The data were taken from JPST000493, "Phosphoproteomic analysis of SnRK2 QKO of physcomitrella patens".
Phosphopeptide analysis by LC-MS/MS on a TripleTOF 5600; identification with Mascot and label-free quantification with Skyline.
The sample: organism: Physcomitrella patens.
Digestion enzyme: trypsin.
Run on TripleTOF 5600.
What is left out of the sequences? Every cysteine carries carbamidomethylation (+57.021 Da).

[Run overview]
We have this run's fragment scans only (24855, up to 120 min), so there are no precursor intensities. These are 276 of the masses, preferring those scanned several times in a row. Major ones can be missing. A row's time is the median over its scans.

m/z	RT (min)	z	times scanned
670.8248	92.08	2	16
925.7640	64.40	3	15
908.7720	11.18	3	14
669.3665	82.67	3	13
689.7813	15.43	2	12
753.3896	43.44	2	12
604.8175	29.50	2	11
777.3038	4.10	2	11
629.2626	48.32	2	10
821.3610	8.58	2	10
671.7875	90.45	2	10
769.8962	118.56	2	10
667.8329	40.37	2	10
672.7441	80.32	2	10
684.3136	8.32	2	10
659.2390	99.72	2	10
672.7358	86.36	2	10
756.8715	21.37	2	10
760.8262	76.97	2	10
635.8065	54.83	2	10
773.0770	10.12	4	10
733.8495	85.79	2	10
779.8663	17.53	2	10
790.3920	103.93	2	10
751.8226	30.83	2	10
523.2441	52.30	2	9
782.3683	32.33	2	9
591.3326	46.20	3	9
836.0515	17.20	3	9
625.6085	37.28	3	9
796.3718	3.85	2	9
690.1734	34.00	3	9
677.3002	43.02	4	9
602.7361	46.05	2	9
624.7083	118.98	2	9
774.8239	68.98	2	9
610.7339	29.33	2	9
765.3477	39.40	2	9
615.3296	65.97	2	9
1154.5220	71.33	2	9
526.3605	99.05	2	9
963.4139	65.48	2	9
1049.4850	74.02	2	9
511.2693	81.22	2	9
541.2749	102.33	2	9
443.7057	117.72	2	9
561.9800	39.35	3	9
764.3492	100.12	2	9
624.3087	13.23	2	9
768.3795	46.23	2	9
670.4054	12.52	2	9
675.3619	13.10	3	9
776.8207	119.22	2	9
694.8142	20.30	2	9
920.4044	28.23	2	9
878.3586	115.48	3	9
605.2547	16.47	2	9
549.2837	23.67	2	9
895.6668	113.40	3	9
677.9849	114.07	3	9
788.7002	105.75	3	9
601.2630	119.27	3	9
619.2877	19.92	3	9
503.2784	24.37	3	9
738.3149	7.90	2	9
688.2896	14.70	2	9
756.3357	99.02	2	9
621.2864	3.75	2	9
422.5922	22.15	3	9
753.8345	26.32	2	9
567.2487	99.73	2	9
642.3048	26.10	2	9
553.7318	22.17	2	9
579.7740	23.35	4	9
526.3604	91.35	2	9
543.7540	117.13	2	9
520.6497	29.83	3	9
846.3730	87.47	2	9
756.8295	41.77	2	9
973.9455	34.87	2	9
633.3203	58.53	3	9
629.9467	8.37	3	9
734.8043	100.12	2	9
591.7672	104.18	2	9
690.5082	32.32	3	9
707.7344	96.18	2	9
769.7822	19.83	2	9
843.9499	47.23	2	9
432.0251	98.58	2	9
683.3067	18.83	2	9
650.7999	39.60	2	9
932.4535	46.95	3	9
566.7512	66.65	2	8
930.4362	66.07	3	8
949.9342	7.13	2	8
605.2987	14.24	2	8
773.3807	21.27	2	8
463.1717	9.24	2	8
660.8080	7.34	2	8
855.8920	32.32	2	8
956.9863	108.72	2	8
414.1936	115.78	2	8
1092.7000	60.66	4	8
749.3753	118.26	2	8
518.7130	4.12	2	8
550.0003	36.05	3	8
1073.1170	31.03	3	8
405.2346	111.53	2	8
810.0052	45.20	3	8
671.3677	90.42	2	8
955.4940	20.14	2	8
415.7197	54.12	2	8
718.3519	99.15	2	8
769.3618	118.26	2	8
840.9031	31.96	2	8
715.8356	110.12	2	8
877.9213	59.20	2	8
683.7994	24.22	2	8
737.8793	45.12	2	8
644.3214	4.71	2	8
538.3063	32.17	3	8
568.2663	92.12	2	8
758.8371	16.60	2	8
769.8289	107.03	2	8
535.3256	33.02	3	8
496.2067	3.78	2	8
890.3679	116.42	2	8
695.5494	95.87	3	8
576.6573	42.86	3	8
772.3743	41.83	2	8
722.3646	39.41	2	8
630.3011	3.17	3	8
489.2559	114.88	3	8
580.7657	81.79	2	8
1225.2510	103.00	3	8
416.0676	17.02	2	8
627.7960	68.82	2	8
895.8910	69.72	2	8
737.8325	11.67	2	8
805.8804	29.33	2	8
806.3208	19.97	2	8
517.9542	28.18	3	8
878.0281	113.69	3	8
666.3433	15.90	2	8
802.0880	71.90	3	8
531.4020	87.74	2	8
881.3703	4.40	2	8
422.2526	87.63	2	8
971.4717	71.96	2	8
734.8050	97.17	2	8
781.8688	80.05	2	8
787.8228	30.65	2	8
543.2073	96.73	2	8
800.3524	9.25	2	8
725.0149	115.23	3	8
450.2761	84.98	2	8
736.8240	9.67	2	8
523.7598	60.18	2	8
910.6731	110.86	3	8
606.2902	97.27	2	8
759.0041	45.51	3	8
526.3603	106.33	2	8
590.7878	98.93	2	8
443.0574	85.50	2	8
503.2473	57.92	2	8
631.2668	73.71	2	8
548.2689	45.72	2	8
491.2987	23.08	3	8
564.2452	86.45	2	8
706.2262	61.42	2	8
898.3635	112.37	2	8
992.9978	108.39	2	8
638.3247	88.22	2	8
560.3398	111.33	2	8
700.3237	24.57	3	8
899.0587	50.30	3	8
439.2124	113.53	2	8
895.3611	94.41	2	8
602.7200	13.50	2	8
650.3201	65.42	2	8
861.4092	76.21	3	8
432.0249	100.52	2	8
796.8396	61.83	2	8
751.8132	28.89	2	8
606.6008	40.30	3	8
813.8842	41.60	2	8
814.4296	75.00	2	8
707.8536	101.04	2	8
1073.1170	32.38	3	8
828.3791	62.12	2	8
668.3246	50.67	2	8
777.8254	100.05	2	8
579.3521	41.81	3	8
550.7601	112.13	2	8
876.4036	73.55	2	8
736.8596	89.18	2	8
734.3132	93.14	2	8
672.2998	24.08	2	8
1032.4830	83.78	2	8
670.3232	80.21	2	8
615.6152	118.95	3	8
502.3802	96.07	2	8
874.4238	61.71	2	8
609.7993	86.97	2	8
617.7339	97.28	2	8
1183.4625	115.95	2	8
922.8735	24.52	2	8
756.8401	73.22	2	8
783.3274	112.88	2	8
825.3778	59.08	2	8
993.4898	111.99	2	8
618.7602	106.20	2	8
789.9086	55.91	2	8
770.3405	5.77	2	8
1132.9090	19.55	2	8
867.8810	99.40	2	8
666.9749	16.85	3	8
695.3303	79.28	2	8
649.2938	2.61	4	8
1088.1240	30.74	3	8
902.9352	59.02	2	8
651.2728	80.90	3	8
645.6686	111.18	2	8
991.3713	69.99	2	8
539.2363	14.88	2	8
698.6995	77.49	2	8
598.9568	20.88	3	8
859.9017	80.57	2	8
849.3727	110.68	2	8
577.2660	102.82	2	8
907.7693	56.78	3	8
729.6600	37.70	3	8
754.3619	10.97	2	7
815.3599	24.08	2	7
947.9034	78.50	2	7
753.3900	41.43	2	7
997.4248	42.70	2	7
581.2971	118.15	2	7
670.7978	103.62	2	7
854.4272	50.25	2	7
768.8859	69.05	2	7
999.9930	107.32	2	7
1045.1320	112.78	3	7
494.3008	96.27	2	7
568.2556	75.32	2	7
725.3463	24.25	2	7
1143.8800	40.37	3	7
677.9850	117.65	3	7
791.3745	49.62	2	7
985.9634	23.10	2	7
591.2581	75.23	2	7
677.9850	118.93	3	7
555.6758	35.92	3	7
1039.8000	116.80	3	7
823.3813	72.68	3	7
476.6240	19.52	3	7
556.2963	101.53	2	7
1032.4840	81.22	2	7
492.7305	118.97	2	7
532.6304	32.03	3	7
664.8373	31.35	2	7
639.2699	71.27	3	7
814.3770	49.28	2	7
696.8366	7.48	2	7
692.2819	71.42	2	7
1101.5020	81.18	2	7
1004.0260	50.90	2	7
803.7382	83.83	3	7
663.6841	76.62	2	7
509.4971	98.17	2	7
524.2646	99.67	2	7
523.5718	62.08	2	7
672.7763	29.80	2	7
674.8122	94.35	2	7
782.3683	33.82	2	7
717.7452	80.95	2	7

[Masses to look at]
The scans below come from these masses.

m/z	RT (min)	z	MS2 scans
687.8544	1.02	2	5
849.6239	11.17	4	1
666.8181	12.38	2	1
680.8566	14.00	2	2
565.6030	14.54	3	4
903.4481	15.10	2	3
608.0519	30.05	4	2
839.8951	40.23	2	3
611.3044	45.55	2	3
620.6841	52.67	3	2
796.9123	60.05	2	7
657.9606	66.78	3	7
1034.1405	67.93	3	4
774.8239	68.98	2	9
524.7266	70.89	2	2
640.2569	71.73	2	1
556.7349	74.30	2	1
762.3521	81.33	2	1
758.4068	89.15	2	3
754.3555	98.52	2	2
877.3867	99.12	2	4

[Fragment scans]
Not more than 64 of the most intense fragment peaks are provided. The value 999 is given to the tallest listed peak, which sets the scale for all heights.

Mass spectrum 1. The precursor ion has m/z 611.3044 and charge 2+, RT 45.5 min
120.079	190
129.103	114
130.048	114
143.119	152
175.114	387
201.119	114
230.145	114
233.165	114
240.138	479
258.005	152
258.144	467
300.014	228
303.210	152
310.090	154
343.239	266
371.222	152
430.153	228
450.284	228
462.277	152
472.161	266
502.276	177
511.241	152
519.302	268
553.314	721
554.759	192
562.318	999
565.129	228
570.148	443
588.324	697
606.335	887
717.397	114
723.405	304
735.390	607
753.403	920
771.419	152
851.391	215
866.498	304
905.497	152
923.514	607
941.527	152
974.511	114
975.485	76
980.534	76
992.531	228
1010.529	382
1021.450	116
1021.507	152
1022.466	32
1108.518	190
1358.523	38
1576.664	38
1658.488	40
Peak annotations:
562.318 → precursor-H3PO4++
753.403 → y6-H3PO4
606.335 → y5-H3PO4
923.514 → y8-H3PO4
240.138 → b3-H2O
258.144 → b3
1010.529 → y9-H3PO4
866.498 → y7-H3PO4
519.302 → y4-H3PO4
450.284 → y3
851.391 → y6
554.759 → y9++
120.079 → F immonium
1108.518 → y9
303.210 → y2
371.222 → b4
511.241 → y8++
1021.507 → y8
Interpretation: LSGLFSS[Phospho]FKR
ID confidence: 95%
Competing matches: none in contention

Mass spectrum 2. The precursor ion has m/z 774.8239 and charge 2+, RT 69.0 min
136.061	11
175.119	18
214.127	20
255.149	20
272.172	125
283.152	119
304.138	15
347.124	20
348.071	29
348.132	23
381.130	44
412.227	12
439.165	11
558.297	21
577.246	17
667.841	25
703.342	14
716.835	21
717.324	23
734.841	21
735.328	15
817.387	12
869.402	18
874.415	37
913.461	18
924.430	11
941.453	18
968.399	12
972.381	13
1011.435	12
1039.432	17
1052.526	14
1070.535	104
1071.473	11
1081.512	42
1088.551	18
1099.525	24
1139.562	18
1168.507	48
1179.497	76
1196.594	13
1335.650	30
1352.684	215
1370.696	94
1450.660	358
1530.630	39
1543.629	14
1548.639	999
Peak annotations:
1548.639 → precursor
272.172 → y2
283.152 → b3-H3PO4
1070.535 → y11-H3PO4
1179.497 → b12-H3PO4
1168.507 → y11
381.130 → b3
874.415 → y9-H3PO4
214.127 → b2
255.149 → y2-NH3
175.119 → y1
941.453 → b10-H3PO4
577.246 → b5
1039.432 → b10
703.342 → y7-H3PO4
972.381 → y9
412.227 → y4-H3PO4
817.387 → y8-H3PO4
968.399 → b9
1011.435 → a10
439.165 → y3
1071.473 → y10
Interpretation: RGS[Phospho]PVGNGYAAS[Phospho]PR
ID confidence: 99%
Competing matches: none in contention

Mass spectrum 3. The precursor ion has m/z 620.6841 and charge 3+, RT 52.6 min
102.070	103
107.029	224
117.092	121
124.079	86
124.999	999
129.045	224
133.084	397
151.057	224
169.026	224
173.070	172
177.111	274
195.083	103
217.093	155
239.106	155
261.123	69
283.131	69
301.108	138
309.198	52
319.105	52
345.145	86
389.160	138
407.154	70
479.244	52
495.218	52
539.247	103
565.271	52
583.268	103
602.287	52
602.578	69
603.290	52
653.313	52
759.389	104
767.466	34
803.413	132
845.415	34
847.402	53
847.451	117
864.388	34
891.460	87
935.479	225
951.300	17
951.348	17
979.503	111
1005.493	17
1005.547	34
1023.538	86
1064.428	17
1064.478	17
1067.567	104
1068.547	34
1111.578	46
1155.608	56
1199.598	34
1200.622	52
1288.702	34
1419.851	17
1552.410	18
Peak annotations: -
Interpretation: not identified

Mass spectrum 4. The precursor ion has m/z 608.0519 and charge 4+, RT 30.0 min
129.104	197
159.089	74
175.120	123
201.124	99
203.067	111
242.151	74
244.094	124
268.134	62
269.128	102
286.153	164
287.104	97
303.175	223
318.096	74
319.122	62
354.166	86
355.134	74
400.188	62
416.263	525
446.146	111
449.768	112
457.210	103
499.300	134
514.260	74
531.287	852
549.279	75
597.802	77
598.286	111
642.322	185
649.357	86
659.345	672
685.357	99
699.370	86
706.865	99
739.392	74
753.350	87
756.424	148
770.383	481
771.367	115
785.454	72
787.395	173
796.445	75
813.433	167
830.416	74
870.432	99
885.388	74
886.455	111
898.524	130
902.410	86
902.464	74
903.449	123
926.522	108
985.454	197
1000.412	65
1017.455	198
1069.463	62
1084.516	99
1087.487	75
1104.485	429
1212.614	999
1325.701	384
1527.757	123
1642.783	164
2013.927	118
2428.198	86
Peak annotations:
1212.614 → b11
531.287 → y4
659.345 → y5
416.263 → y3
770.383 → y6-NH3
1104.485 → y9
1325.701 → b12
303.175 → y2
1017.455 → y8
642.322 → y5-NH3
787.395 → y6
813.433 → b7
1642.783 → b15
286.153 → y2-NH3
756.424 → b6
499.300 → b4
898.524 → a8
244.094 → int. DQ
175.120 → y1
1527.757 → b14
2013.927 → b18
203.067 → int. SD
598.286 → b11-NH3++
926.522 → b8
706.865 → b13++
201.124 → int. IS
597.802 → b11-H2O++
159.089 → W immonium
242.151 → int. IQ
318.096 → int. SDD
514.260 → y4-NH3
739.392 → b6-NH3
885.388 → y7-NH3
Interpretation: KVDRWAGLGNDISDDQQDIQR
ID confidence: 99%
Competing matches: none in contention

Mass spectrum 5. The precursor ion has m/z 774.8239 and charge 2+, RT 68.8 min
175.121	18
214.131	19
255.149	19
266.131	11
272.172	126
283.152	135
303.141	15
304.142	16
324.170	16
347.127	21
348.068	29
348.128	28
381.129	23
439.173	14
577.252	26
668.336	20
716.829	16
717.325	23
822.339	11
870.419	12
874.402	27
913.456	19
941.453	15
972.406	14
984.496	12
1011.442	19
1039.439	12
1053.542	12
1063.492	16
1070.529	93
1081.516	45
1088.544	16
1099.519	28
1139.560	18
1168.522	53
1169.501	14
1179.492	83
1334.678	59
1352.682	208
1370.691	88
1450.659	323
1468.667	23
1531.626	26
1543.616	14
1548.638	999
The same precursor as scan 2 and at about the same time. The peaks in common include that scan's b2, b3, b5, b10, y1, y2, y3 and y11.
Peak annotations:
1548.638 → precursor
283.152 → b3-H3PO4
272.172 → y2
1179.492 → b12-H3PO4
1168.522 → y11
577.252 → b5
381.129 → b3
214.131 → b2
255.149 → y2-NH3
1011.442 → a10
175.121 → y1
941.453 → b10-H3PO4
439.173 → y3
972.406 → y9
1039.439 → b10
870.419 → b9-H3PO4
Interpretation: RGS[Phospho]PVGNGYAAS[Phospho]PR
ID confidence: 99%
Competing matches: none in contention

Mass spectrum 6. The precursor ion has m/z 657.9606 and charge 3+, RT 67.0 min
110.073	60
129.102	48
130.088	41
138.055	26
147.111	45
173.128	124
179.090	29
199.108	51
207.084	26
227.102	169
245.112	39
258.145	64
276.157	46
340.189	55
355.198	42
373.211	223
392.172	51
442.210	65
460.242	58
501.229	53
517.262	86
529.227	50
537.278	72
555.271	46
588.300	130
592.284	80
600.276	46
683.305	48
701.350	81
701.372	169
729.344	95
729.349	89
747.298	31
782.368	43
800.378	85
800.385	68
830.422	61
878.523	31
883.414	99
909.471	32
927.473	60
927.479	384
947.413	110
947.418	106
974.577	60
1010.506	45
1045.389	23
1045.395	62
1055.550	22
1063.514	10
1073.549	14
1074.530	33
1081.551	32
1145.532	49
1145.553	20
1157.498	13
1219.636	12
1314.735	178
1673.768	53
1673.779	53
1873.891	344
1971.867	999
Peak annotations:
1971.867 → precursor
927.479 → y9
373.211 → y3
701.372 → y7
588.300 → y6
173.128 → a2
947.413 → b9-H3PO4
729.344 → b7-H3PO4
517.262 → y5
800.378 → b8-H3PO4
592.284 → b6-H3PO4
258.145 → y2-H2O
1045.395 → b9
830.422 → y8
110.073 → H immonium
460.242 → y4
340.189 → int. PEL
1673.768 → y16-H3PO4
129.102 → y1-H2O
276.157 → y2
147.111 → y1
355.198 → y3-H2O
130.088 → y1-NH3
1074.530 → y10
1081.551 → y11-CH4SO
909.471 → y9-H2O
1145.553 → y11
Interpretation: TVS[Phospho]HGQHAM[Oxidation]PELAGSPEK
ID confidence: 80%
Competing matches: T[Phospho]VSHGQHAM[Oxidation]PELAGSPEK, 20%
These differ only in where the modification sits.

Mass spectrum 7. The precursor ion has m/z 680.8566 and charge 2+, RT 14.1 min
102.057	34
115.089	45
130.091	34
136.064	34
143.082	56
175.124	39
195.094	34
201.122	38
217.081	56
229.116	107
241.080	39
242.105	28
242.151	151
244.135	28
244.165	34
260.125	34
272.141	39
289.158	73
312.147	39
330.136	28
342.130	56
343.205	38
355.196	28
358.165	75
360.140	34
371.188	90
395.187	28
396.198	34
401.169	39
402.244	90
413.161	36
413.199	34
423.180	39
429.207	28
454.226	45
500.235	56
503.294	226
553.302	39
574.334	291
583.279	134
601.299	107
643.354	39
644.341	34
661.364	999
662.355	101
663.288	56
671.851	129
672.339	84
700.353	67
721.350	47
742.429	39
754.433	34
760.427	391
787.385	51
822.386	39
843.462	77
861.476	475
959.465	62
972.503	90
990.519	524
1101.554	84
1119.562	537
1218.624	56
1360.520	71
Peak annotations:
661.364 → y6
1119.562 → y10
990.519 → y9
861.476 → y8
760.427 → y7
574.334 → y5
503.294 → y4
242.151 → b3
583.279 → b6-H2O
671.851 → precursor-H2O++
229.116 → int. VE
601.299 → y11-NH3++
972.503 → y9-H2O
402.244 → y3
371.188 → b4
1101.554 → y10-H2O
672.339 → precursor-NH3++
843.462 → y8-H2O
289.158 → y2
700.353 → b7
959.465 → b10
1218.624 → y11
500.235 → b5
143.082 → b2
342.130 → int. EET-H2O
787.385 → b8
643.354 → y6-H2O
742.429 → y7-H2O
201.122 → int. TV
644.341 → y6-NH3
260.125 → int. SAT
360.140 → int. EET
Interpretation: AAVEETVSATLNR
ID confidence: 99%
Competing matches: none in contention

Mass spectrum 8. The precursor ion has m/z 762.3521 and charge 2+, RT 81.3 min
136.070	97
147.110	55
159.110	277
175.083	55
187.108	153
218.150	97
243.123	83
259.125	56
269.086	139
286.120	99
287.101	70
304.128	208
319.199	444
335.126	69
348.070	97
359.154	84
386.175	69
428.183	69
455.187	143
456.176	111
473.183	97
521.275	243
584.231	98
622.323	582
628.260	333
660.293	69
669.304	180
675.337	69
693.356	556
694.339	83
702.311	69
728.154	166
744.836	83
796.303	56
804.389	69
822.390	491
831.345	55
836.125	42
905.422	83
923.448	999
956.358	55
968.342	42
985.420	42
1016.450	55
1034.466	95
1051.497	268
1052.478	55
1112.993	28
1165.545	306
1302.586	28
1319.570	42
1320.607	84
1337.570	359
Peak annotations:
923.448 → y8
622.323 → y5
693.356 → y6
822.390 → y7
319.199 → y3
1337.570 → y12
1165.545 → y10
159.110 → a2
1051.497 → y9
521.275 → y4
304.128 → int. TW[Oxidation]
669.304 → y12++
187.108 → b2
455.187 → b5-H2O
456.176 → b5-NH3
286.120 → int. TW[Oxidation]-H2O
584.231 → b6-NH3
218.150 → y2
1034.466 → y9-NH3
359.154 → b4
905.422 → y8-H2O
660.293 → y12-H2O++
675.337 → y6-H2O
702.311 → b7
804.389 → y7-H2O
147.110 → y1
831.345 → b8
985.420 → b10-H2O
1319.570 → y12-H2O
Interpretation: SVGDNQTEATW[Oxidation]TAK
ID confidence: 90%
Competing matches: none in contention

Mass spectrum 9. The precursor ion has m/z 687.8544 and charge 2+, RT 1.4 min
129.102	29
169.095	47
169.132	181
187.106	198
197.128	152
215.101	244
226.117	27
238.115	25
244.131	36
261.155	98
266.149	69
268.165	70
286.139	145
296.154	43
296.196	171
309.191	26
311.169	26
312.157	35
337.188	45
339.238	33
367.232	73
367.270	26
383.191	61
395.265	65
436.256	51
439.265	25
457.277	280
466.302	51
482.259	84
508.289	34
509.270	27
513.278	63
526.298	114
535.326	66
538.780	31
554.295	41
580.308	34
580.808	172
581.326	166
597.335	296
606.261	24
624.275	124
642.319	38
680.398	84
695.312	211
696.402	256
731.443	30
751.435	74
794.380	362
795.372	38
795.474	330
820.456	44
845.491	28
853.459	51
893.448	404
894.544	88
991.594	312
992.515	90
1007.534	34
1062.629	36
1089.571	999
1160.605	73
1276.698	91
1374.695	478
Peak annotations:
1089.571 → y10
1374.695 → precursor
893.448 → y8
794.380 → y7
795.474 → y8-H3PO4
991.594 → y10-H3PO4
597.335 → y6-H3PO4
457.277 → y4
696.402 → y7-H3PO4
215.101 → b2
695.312 → y6
187.106 → a2
169.132 → int. PV-CO
580.808 → y11++
296.196 → int. PVV
581.326 → b6
197.128 → int. PV
286.139 → b3
624.275 → y5
526.298 → y5-H3PO4
261.155 → y2
992.515 → y9
894.544 → y9-H3PO4
482.259 → b5
680.398 → b7
751.435 → b8
367.232 → int. VAPV
1160.605 → y11
268.165 → int. VAP
395.265 → int. PVVV
383.191 → b4
466.302 → int. PVVVA
169.095 → int. AP
820.456 → b9-H3PO4
244.131 → y2-NH3
1062.629 → y11-H3PO4
129.102 → y1-H2O
311.169 → int. PVN
439.265 → y4-H2O
606.261 → y5-H2O
Interpretation: DVAPVVVAS[Phospho]PVNK
ID confidence: 99%
Competing matches: none in contention

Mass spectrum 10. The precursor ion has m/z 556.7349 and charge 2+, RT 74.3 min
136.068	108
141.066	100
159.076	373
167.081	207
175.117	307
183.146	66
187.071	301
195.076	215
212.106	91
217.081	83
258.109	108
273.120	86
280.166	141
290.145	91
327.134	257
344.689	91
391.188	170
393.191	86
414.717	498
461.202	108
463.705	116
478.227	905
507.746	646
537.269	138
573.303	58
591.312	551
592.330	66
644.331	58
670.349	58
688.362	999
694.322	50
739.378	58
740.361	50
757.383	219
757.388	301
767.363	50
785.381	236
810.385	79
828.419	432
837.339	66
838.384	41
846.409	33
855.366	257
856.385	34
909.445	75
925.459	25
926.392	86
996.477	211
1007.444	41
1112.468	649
Peak annotations:
688.362 → y6
478.227 → y4
1112.468 → precursor
507.746 → precursor-H3PO4++
591.312 → y5
414.717 → y8-H3PO4++
828.419 → y8-H3PO4
159.076 → a2
175.117 → y1
187.071 → b2
327.134 → b4-H3PO4
855.366 → y7
757.383 → y7-H3PO4
391.188 → y3
537.269 → b6-H3PO4
463.705 → y8++
461.202 → y4-NH3
258.109 → b3
290.145 → y2
344.689 → y6++
273.120 → y2-NH3
926.392 → y8
217.081 → int. TD
837.339 → y7-H2O
573.303 → y5-H2O
670.349 → y6-H2O
Interpretation: DAAS[Phospho]PLSTDR
ID confidence: 99%
Competing matches: none in contention

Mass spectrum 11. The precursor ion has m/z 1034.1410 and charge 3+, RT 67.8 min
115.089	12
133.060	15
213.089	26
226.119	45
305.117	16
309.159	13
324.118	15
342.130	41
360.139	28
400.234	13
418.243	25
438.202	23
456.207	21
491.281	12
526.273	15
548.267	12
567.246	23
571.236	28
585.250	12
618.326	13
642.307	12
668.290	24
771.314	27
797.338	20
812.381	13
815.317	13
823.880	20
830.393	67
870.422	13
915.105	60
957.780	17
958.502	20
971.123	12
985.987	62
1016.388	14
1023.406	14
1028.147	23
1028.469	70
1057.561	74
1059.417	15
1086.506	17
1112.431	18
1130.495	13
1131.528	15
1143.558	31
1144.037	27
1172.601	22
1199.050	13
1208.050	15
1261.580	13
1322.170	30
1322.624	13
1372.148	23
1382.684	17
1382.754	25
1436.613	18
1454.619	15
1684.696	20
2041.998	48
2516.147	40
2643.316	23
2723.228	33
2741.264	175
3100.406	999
Peak annotations:
3100.406 → precursor
2741.264 → y25
1057.561 → y10
1028.469 → precursor-NH3+++
830.393 → y8
985.987 → y18++
2041.998 → y19
342.130 → b3-H2O
2516.147 → y23
2723.228 → y25-H2O
1143.558 → y21++
1322.170 → y25-H3PO4++
360.139 → b3
571.236 → int. PQTED
213.089 → b2-H2O
668.290 → b6-H2O
567.246 → b5-H2O
1028.147 → precursor-H2O+++
2643.316 → y25-H3PO4
1172.601 → y11
456.207 → int. TEPQ
958.502 → y9
797.338 → b7-H2O
823.880 → y15++
1112.431 → b10-H2O
1436.613 → b13-H2O
1059.417 → b9
1454.619 → b13
133.060 → y1
1208.050 → y22++
812.381 → y8-H2O
1199.050 → y22-H2O++
1322.624 → y24++
585.250 → b5
Interpretation: ETEPQTEDEAPRAPS[Phospho]PIDVKPDSLLDGN
ID confidence: 90%
Competing matches: none in contention

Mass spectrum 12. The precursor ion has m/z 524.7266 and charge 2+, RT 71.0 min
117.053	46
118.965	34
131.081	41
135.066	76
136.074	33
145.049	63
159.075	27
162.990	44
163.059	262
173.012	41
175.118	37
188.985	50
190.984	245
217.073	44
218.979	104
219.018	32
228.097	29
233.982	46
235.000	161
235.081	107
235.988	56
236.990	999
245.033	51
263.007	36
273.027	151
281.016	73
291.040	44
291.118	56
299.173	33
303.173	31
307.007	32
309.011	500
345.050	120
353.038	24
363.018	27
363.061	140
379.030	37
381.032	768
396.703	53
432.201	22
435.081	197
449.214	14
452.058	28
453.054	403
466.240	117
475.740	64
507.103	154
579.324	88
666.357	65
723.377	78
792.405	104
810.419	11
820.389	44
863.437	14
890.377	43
Peak annotations:
466.240 → y3
792.405 → y7-H3PO4
579.324 → y4
723.377 → y6
666.357 → y5
475.740 → precursor-H3PO4++
396.703 → y7-H3PO4++
890.377 → y7
131.081 → a2
175.118 → y1
136.074 → Y immonium
303.173 → y2
228.097 → b3-H3PO4
159.075 → b2
449.214 → y3-NH3
863.437 → y8-H3PO4
Interpretation: SAS[Phospho]GSLYQR
ID confidence: 90%
Competing matches: none in contention

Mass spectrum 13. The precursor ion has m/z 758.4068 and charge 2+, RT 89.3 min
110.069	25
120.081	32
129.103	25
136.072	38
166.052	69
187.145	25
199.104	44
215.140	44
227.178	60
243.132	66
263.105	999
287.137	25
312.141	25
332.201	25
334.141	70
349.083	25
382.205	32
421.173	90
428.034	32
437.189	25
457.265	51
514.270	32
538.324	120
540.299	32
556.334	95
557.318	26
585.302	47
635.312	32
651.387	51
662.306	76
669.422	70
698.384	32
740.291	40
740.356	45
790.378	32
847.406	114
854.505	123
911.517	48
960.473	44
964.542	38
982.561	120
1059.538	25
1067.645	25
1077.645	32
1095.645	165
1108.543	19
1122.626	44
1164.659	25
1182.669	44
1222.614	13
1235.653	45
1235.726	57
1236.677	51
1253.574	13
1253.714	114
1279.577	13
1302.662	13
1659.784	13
Peak annotations:
263.105 → y2
1095.645 → b11
854.505 → b8
538.324 → b5-H2O
982.561 → b10
847.406 → y9
1253.714 → b13
556.334 → b5
421.173 → y4
662.306 → y7
334.141 → y3
669.422 → b6
166.052 → y1
243.132 → int. IE
457.265 → b4
1236.677 → b13-NH3
911.517 → b9
215.140 → b2
960.473 → y10
1182.669 → b12
964.542 → b10-H2O
790.378 → y8
1077.645 → b11-H2O
187.145 → a2
1059.538 → y11
1067.645 → a11
1164.659 → b12-H2O
Interpretation: TIIEVIGQGAISAPM[Oxidation]
ID confidence: 99%
Competing matches: none in contention

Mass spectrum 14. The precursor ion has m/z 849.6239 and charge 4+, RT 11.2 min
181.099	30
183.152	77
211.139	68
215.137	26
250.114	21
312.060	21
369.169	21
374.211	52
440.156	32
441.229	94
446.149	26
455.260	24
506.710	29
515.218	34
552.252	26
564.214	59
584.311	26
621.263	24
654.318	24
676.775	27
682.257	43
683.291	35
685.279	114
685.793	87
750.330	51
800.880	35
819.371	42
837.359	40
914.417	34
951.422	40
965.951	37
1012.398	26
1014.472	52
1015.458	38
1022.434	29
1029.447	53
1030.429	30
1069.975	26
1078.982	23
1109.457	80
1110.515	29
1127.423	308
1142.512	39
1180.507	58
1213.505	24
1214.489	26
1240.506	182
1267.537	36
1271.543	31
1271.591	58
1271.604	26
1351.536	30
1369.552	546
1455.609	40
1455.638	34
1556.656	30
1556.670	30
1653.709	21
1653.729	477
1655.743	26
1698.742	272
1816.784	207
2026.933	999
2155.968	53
Peak annotations:
2026.933 → y19
1369.552 → b12
1653.729 → y16
1127.423 → b10
1816.784 → y17
1240.506 → b11
685.279 → b12++
441.229 → y3
1109.457 → y10
564.214 → b10++
1271.591 → b12-H3PO4
1180.507 → y11
1029.447 → b10-H3PO4
2155.968 → y20
750.330 → y6
837.359 → y7
1455.609 → y14
1142.512 → b11-H3PO4
1267.537 → y12
515.218 → b10-H3PO4++
914.417 → b9-H3PO4
440.156 → b4
1271.543 → b24-NH3++
1351.536 → b12-H2O
1556.670 → y15
506.710 → b9++
1022.434 → y9
676.775 → b12-NH3++
446.149 → int. SNED
584.311 → b6-H3PO4
1012.398 → b9
1069.975 → y20-NH3++
455.260 → b5-H3PO4
312.060 → b3
Interpretation: S[Phospho]GSKLESNEDLEPIYPTSTSASANSGHDHER
ID confidence: 75%
Competing matches: SGS[Phospho]KLESNEDLEPIYPTSTSASANSGHDHER, 20%
These differ only in where the modification sits.

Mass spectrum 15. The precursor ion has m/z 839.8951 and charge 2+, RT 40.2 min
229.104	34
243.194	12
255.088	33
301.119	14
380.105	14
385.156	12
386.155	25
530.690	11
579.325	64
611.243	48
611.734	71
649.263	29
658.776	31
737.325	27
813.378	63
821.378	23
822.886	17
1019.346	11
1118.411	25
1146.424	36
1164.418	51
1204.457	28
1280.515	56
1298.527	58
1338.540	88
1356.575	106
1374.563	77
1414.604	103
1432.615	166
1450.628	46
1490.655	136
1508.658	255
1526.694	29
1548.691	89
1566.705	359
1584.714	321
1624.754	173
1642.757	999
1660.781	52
Peak annotations: -
Interpretation: no peptide assigned

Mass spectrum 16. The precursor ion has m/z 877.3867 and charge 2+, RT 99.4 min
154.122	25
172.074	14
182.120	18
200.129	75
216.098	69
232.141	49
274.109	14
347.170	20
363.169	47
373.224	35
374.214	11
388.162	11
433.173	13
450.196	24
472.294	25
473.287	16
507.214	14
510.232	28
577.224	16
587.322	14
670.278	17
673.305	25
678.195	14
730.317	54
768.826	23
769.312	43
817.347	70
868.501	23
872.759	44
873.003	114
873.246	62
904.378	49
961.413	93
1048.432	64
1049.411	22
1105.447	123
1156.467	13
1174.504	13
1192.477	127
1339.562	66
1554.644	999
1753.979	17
Peak annotations: -
Interpretation: none found

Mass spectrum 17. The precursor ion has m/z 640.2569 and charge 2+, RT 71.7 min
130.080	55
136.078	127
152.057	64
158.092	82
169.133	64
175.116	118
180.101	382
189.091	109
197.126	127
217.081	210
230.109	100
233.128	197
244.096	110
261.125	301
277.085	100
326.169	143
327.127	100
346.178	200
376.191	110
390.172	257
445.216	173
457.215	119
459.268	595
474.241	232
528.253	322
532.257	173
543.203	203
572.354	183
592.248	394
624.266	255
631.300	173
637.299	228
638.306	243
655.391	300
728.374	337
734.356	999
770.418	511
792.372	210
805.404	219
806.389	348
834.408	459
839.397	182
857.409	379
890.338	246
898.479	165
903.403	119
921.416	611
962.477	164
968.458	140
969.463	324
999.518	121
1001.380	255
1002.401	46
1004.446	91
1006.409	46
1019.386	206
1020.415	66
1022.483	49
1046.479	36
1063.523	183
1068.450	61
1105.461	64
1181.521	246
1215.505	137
Peak annotations:
921.416 → y8-H3PO4
592.248 → y5-H3PO4
261.125 → b2
390.172 → b3
1001.380 → y8-H2O
890.338 → y7
792.372 → y7-H3PO4
1019.386 → y8
543.203 → y4
233.128 → a2
445.216 → y4-H3PO4
326.169 → b3-CH4SO
197.126 → b2-CH4SO
175.116 → y1
376.191 → y3
158.092 → y1-NH3
1068.450 → y9-H3PO4
Interpretation: LM[Oxidation]ESLM[Oxidation]S[Phospho]SNR
ID confidence: 95%
Competing matches: none in contention

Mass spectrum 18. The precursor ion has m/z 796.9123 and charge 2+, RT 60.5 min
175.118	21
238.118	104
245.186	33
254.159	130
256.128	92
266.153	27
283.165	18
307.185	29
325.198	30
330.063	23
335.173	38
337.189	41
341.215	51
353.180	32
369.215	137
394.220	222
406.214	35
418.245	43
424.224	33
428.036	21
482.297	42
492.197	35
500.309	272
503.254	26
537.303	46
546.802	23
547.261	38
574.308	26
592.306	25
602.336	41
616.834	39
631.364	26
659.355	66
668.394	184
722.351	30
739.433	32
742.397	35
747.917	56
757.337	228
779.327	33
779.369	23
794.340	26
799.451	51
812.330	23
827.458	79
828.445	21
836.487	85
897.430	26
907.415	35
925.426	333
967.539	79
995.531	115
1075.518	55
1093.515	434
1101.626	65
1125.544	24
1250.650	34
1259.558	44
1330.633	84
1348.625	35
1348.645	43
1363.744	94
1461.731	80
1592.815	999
Peak annotations:
1592.815 → precursor
1093.515 → b11
925.426 → b9
500.309 → y5
757.337 → b7
394.220 → b4-H3PO4
668.394 → y7
369.215 → int. PSAL
254.159 → b2
995.531 → b11-H3PO4
238.118 → int. APS-H2O
1363.744 → b15-H3PO4
256.128 → int. APS
836.487 → y9
1330.633 → b14-H2O
1461.731 → b15
827.458 → b9-H3PO4
659.355 → b7-H3PO4
1101.626 → y12
747.917 → precursor-H3PO4++
1075.518 → b11-H2O
537.303 → int. PAPSAL
1348.645 → b14
482.297 → y5-H2O
547.261 → b11++
492.197 → b4
907.415 → b9-H2O
1250.650 → b14-H3PO4
245.186 → y2
353.180 → int. PAPS
739.433 → y8
325.198 → b3
722.351 → b15-H2O++
307.185 → b3-H2O
897.430 → a9
546.802 → b12-H3PO4++
Interpretation: RPAS[Phospho]PPAPAPAPSALL
ID confidence: 99%
Competing matches: none in contention

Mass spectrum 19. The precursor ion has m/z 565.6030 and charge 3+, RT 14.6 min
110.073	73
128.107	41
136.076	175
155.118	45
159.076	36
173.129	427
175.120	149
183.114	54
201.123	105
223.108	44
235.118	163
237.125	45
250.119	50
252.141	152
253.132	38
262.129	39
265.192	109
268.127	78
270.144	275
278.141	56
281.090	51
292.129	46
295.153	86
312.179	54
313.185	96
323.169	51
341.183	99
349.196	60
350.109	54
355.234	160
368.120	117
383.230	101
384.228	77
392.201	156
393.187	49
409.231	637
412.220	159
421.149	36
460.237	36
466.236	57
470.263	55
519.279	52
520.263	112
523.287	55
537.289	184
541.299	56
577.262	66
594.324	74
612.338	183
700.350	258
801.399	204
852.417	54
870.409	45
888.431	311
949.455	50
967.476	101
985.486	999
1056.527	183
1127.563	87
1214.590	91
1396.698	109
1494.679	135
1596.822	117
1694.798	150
Peak annotations:
985.486 → y8
409.231 → y3
173.129 → int. IS-CO
888.431 → y7
270.144 → b3-H3PO4
700.350 → y5
801.399 → y6
537.289 → y4
612.338 → b7-H3PO4
1056.527 → y9
136.076 → Y immonium
235.118 → int. PH
392.201 → y3-NH3
1694.798 → precursor
175.120 → y1
368.120 → b3
520.263 → y4-NH3
1396.698 → y13-H2O
201.123 → int. IS
967.476 → y8-H2O
383.230 → b4-H3PO4
1214.590 → y11
1127.563 → y10
295.153 → y2-NH3
110.073 → H immonium
577.262 → int. PSTYQ
541.299 → b6-H3PO4
470.263 → b5-H3PO4
350.109 → b3-H2O
183.114 → b2-H3PO4
312.179 → y2
519.279 → y4-H2O
281.090 → b2
292.129 → int. YQ
159.076 → int. SA
Interpretation: S[Phospho]ISLSAAPSTYQPHR
ID confidence: 55%
Competing matches: SIS[Phospho]LSAAPSTYQPHR, 40%
These differ only in where the modification sits.

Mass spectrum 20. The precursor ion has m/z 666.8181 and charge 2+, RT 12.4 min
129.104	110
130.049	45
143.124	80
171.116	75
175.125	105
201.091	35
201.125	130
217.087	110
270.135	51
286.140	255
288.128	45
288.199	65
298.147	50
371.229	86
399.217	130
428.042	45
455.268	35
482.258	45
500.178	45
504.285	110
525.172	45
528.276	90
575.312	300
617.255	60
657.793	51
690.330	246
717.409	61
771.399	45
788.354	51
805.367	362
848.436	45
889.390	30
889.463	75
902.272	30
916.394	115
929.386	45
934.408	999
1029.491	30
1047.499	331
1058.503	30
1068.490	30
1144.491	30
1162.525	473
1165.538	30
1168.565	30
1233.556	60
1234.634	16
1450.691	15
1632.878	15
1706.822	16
Peak annotations:
934.408 → y8
1162.525 → y10
805.367 → y7
1047.499 → y9
575.312 → y5
286.140 → b3
690.330 → y6
399.217 → b4
916.394 → b9
504.285 → y4
528.276 → b5
371.229 → a4
288.199 → y2
1233.556 → y11
788.354 → y7-NH3
1029.491 → y9-H2O
1144.491 → y10-H2O
Interpretation: VADIQ[Deamidated]DDASELR
ID confidence: 99%
Competing matches: none in contention

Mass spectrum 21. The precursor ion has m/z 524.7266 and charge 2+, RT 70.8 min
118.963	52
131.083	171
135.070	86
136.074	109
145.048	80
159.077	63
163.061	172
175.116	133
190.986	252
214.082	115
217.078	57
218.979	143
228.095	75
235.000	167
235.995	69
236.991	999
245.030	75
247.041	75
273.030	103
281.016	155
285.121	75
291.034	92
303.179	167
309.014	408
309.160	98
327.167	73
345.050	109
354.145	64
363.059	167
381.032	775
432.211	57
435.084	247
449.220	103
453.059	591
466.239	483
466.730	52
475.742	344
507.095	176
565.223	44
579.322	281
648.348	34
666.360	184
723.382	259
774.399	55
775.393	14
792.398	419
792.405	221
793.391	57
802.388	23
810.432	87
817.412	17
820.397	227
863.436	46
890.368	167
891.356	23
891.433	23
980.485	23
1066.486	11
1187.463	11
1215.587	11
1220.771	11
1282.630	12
Same precursor as scan 12 and at about the same time. The peaks in common include that scan's b2, y1, y2, y3, y4, y5, y6 and y7.
Peak annotations:
466.239 → y3
792.398 → y7-H3PO4
475.742 → precursor-H3PO4++
579.322 → y4
723.382 → y6
666.360 → y5
131.083 → a2
303.179 → y2
890.368 → y7
175.116 → y1
136.074 → Y immonium
449.220 → y3-NH3
228.095 → b3-H3PO4
285.121 → b4-H3PO4
159.077 → b2
863.436 → y8-H3PO4
648.348 → y5-H2O
Interpretation: SAS[Phospho]GSLYQR
ID confidence: 99%
Competing matches: none in contention

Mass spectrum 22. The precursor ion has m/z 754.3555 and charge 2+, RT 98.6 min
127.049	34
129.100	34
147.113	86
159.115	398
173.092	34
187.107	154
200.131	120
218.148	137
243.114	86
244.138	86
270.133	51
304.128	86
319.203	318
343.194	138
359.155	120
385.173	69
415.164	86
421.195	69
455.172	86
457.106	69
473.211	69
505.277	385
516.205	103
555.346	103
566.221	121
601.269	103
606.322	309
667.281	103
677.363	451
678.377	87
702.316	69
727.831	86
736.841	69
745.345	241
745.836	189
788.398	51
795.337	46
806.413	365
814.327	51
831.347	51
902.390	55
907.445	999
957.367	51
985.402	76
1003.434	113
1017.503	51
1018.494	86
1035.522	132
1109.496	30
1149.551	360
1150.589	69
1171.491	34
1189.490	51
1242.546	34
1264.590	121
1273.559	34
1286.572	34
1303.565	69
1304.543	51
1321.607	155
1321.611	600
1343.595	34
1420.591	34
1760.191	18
Against scan 8, this peptide measures about 15.99 Da lighter. The peaks in common include that scan's b2, b4, b7, b8, y1, y2 and y3. Moved by the same mass: that scan's y4 to 505.277, y5 to 606.322, y6 to 677.363, y7 to 806.413, y8 to 907.445.
Peak annotations:
907.445 → y8
677.363 → y6
159.115 → a2
505.277 → y4
806.413 → y7
1149.551 → y10
319.203 → y3
606.322 → y5
745.345 → precursor-H2O++
745.836 → precursor-NH3++
1321.607 → y12
187.107 → b2
218.148 → y2
1035.522 → y9
1264.590 → y11
359.155 → b4
1003.434 → b10
601.269 → b6
147.113 → y1
1018.494 → y9-NH3
702.316 → b7
902.390 → b9
814.327 → b8-NH3
788.398 → y7-H2O
831.347 → b8
1017.503 → y9-H2O
1189.490 → b11
173.092 → int. AT
1171.491 → b11-H2O
1343.595 → b13-H2O
Interpretation: SVGDNQTEATWTAK
ID confidence: 99%
Competing matches: none in contention

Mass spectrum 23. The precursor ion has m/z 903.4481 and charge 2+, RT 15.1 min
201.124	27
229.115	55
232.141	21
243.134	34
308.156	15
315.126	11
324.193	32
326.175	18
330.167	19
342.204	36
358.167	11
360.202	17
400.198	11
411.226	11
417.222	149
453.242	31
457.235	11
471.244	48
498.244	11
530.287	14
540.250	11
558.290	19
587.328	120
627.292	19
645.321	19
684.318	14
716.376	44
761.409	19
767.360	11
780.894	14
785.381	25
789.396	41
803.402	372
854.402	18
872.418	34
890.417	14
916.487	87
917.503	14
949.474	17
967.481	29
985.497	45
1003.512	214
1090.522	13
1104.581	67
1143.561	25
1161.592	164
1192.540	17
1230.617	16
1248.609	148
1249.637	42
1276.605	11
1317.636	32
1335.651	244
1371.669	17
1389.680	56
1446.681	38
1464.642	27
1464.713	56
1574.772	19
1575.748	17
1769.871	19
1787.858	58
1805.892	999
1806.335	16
Peak annotations:
1805.892 → precursor
803.402 → y8
1335.651 → y14
1003.512 → b10
1161.592 → y12
417.222 → y4
1248.609 → y13
587.328 → y6
916.487 → y9
1104.581 → y11
1389.680 → b14
1464.713 → y15
229.115 → b2
471.244 → b4
985.497 → b10-H2O
716.376 → y7
789.396 → y16++
1446.681 → b15
342.204 → b3
243.134 → int. LE
324.193 → b3-H2O
1317.636 → y14-H2O
453.242 → b4-H2O
201.124 → a2
785.381 → b8-H2O
1143.561 → y12-H2O
232.141 → y2
627.292 → b6-H2O
330.167 → int. LES
645.321 → b6
1574.772 → b16
360.202 → y3
1371.669 → b14-H2O
1230.617 → y13-H2O
684.318 → b7-H2O
890.417 → b9
780.894 → y16-NH3++
1090.522 → b11
400.198 → y4-NH3
1276.605 → b13
Interpretation: EVLESSGTSISEGIGQGR
ID confidence: 99%
Competing matches: none in contention

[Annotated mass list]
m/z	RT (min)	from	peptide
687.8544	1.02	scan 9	DVAPVVVAS[Phospho]PVNK
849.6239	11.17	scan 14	S[Phospho]GSKLESNEDLEPIYPTSTSASANSGHDHER (site uncertain)
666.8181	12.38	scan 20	VADIQ[Deamidated]DDASELR
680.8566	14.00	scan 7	AAVEETVSATLNR
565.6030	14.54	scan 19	S[Phospho]ISLSAAPSTYQPHR (site uncertain)
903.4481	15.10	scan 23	EVLESSGTSISEGIGQGR
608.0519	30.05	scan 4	KVDRWAGLGNDISDDQQDIQR
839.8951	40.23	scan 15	unknown
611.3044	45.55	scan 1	LSGLFSS[Phospho]FKR
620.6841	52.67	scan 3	unknown
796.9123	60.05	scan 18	RPAS[Phospho]PPAPAPAPSALL
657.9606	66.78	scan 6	TVS[Phospho]HGQHAM[Oxidation]PELAGSPEK (site uncertain)
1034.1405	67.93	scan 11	ETEPQTEDEAPRAPS[Phospho]PIDVKPDSLLDGN
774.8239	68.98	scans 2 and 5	RGS[Phospho]PVGNGYAAS[Phospho]PR
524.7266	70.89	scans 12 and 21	SAS[Phospho]GSLYQR
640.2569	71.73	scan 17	LM[Oxidation]ESLM[Oxidation]S[Phospho]SNR
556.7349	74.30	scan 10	DAAS[Phospho]PLSTDR
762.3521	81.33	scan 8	SVGDNQTEATW[Oxidation]TAK
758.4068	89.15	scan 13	TIIEVIGQGAISAPM[Oxidation]
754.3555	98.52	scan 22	SVGDNQTEATWTAK
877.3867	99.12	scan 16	unknown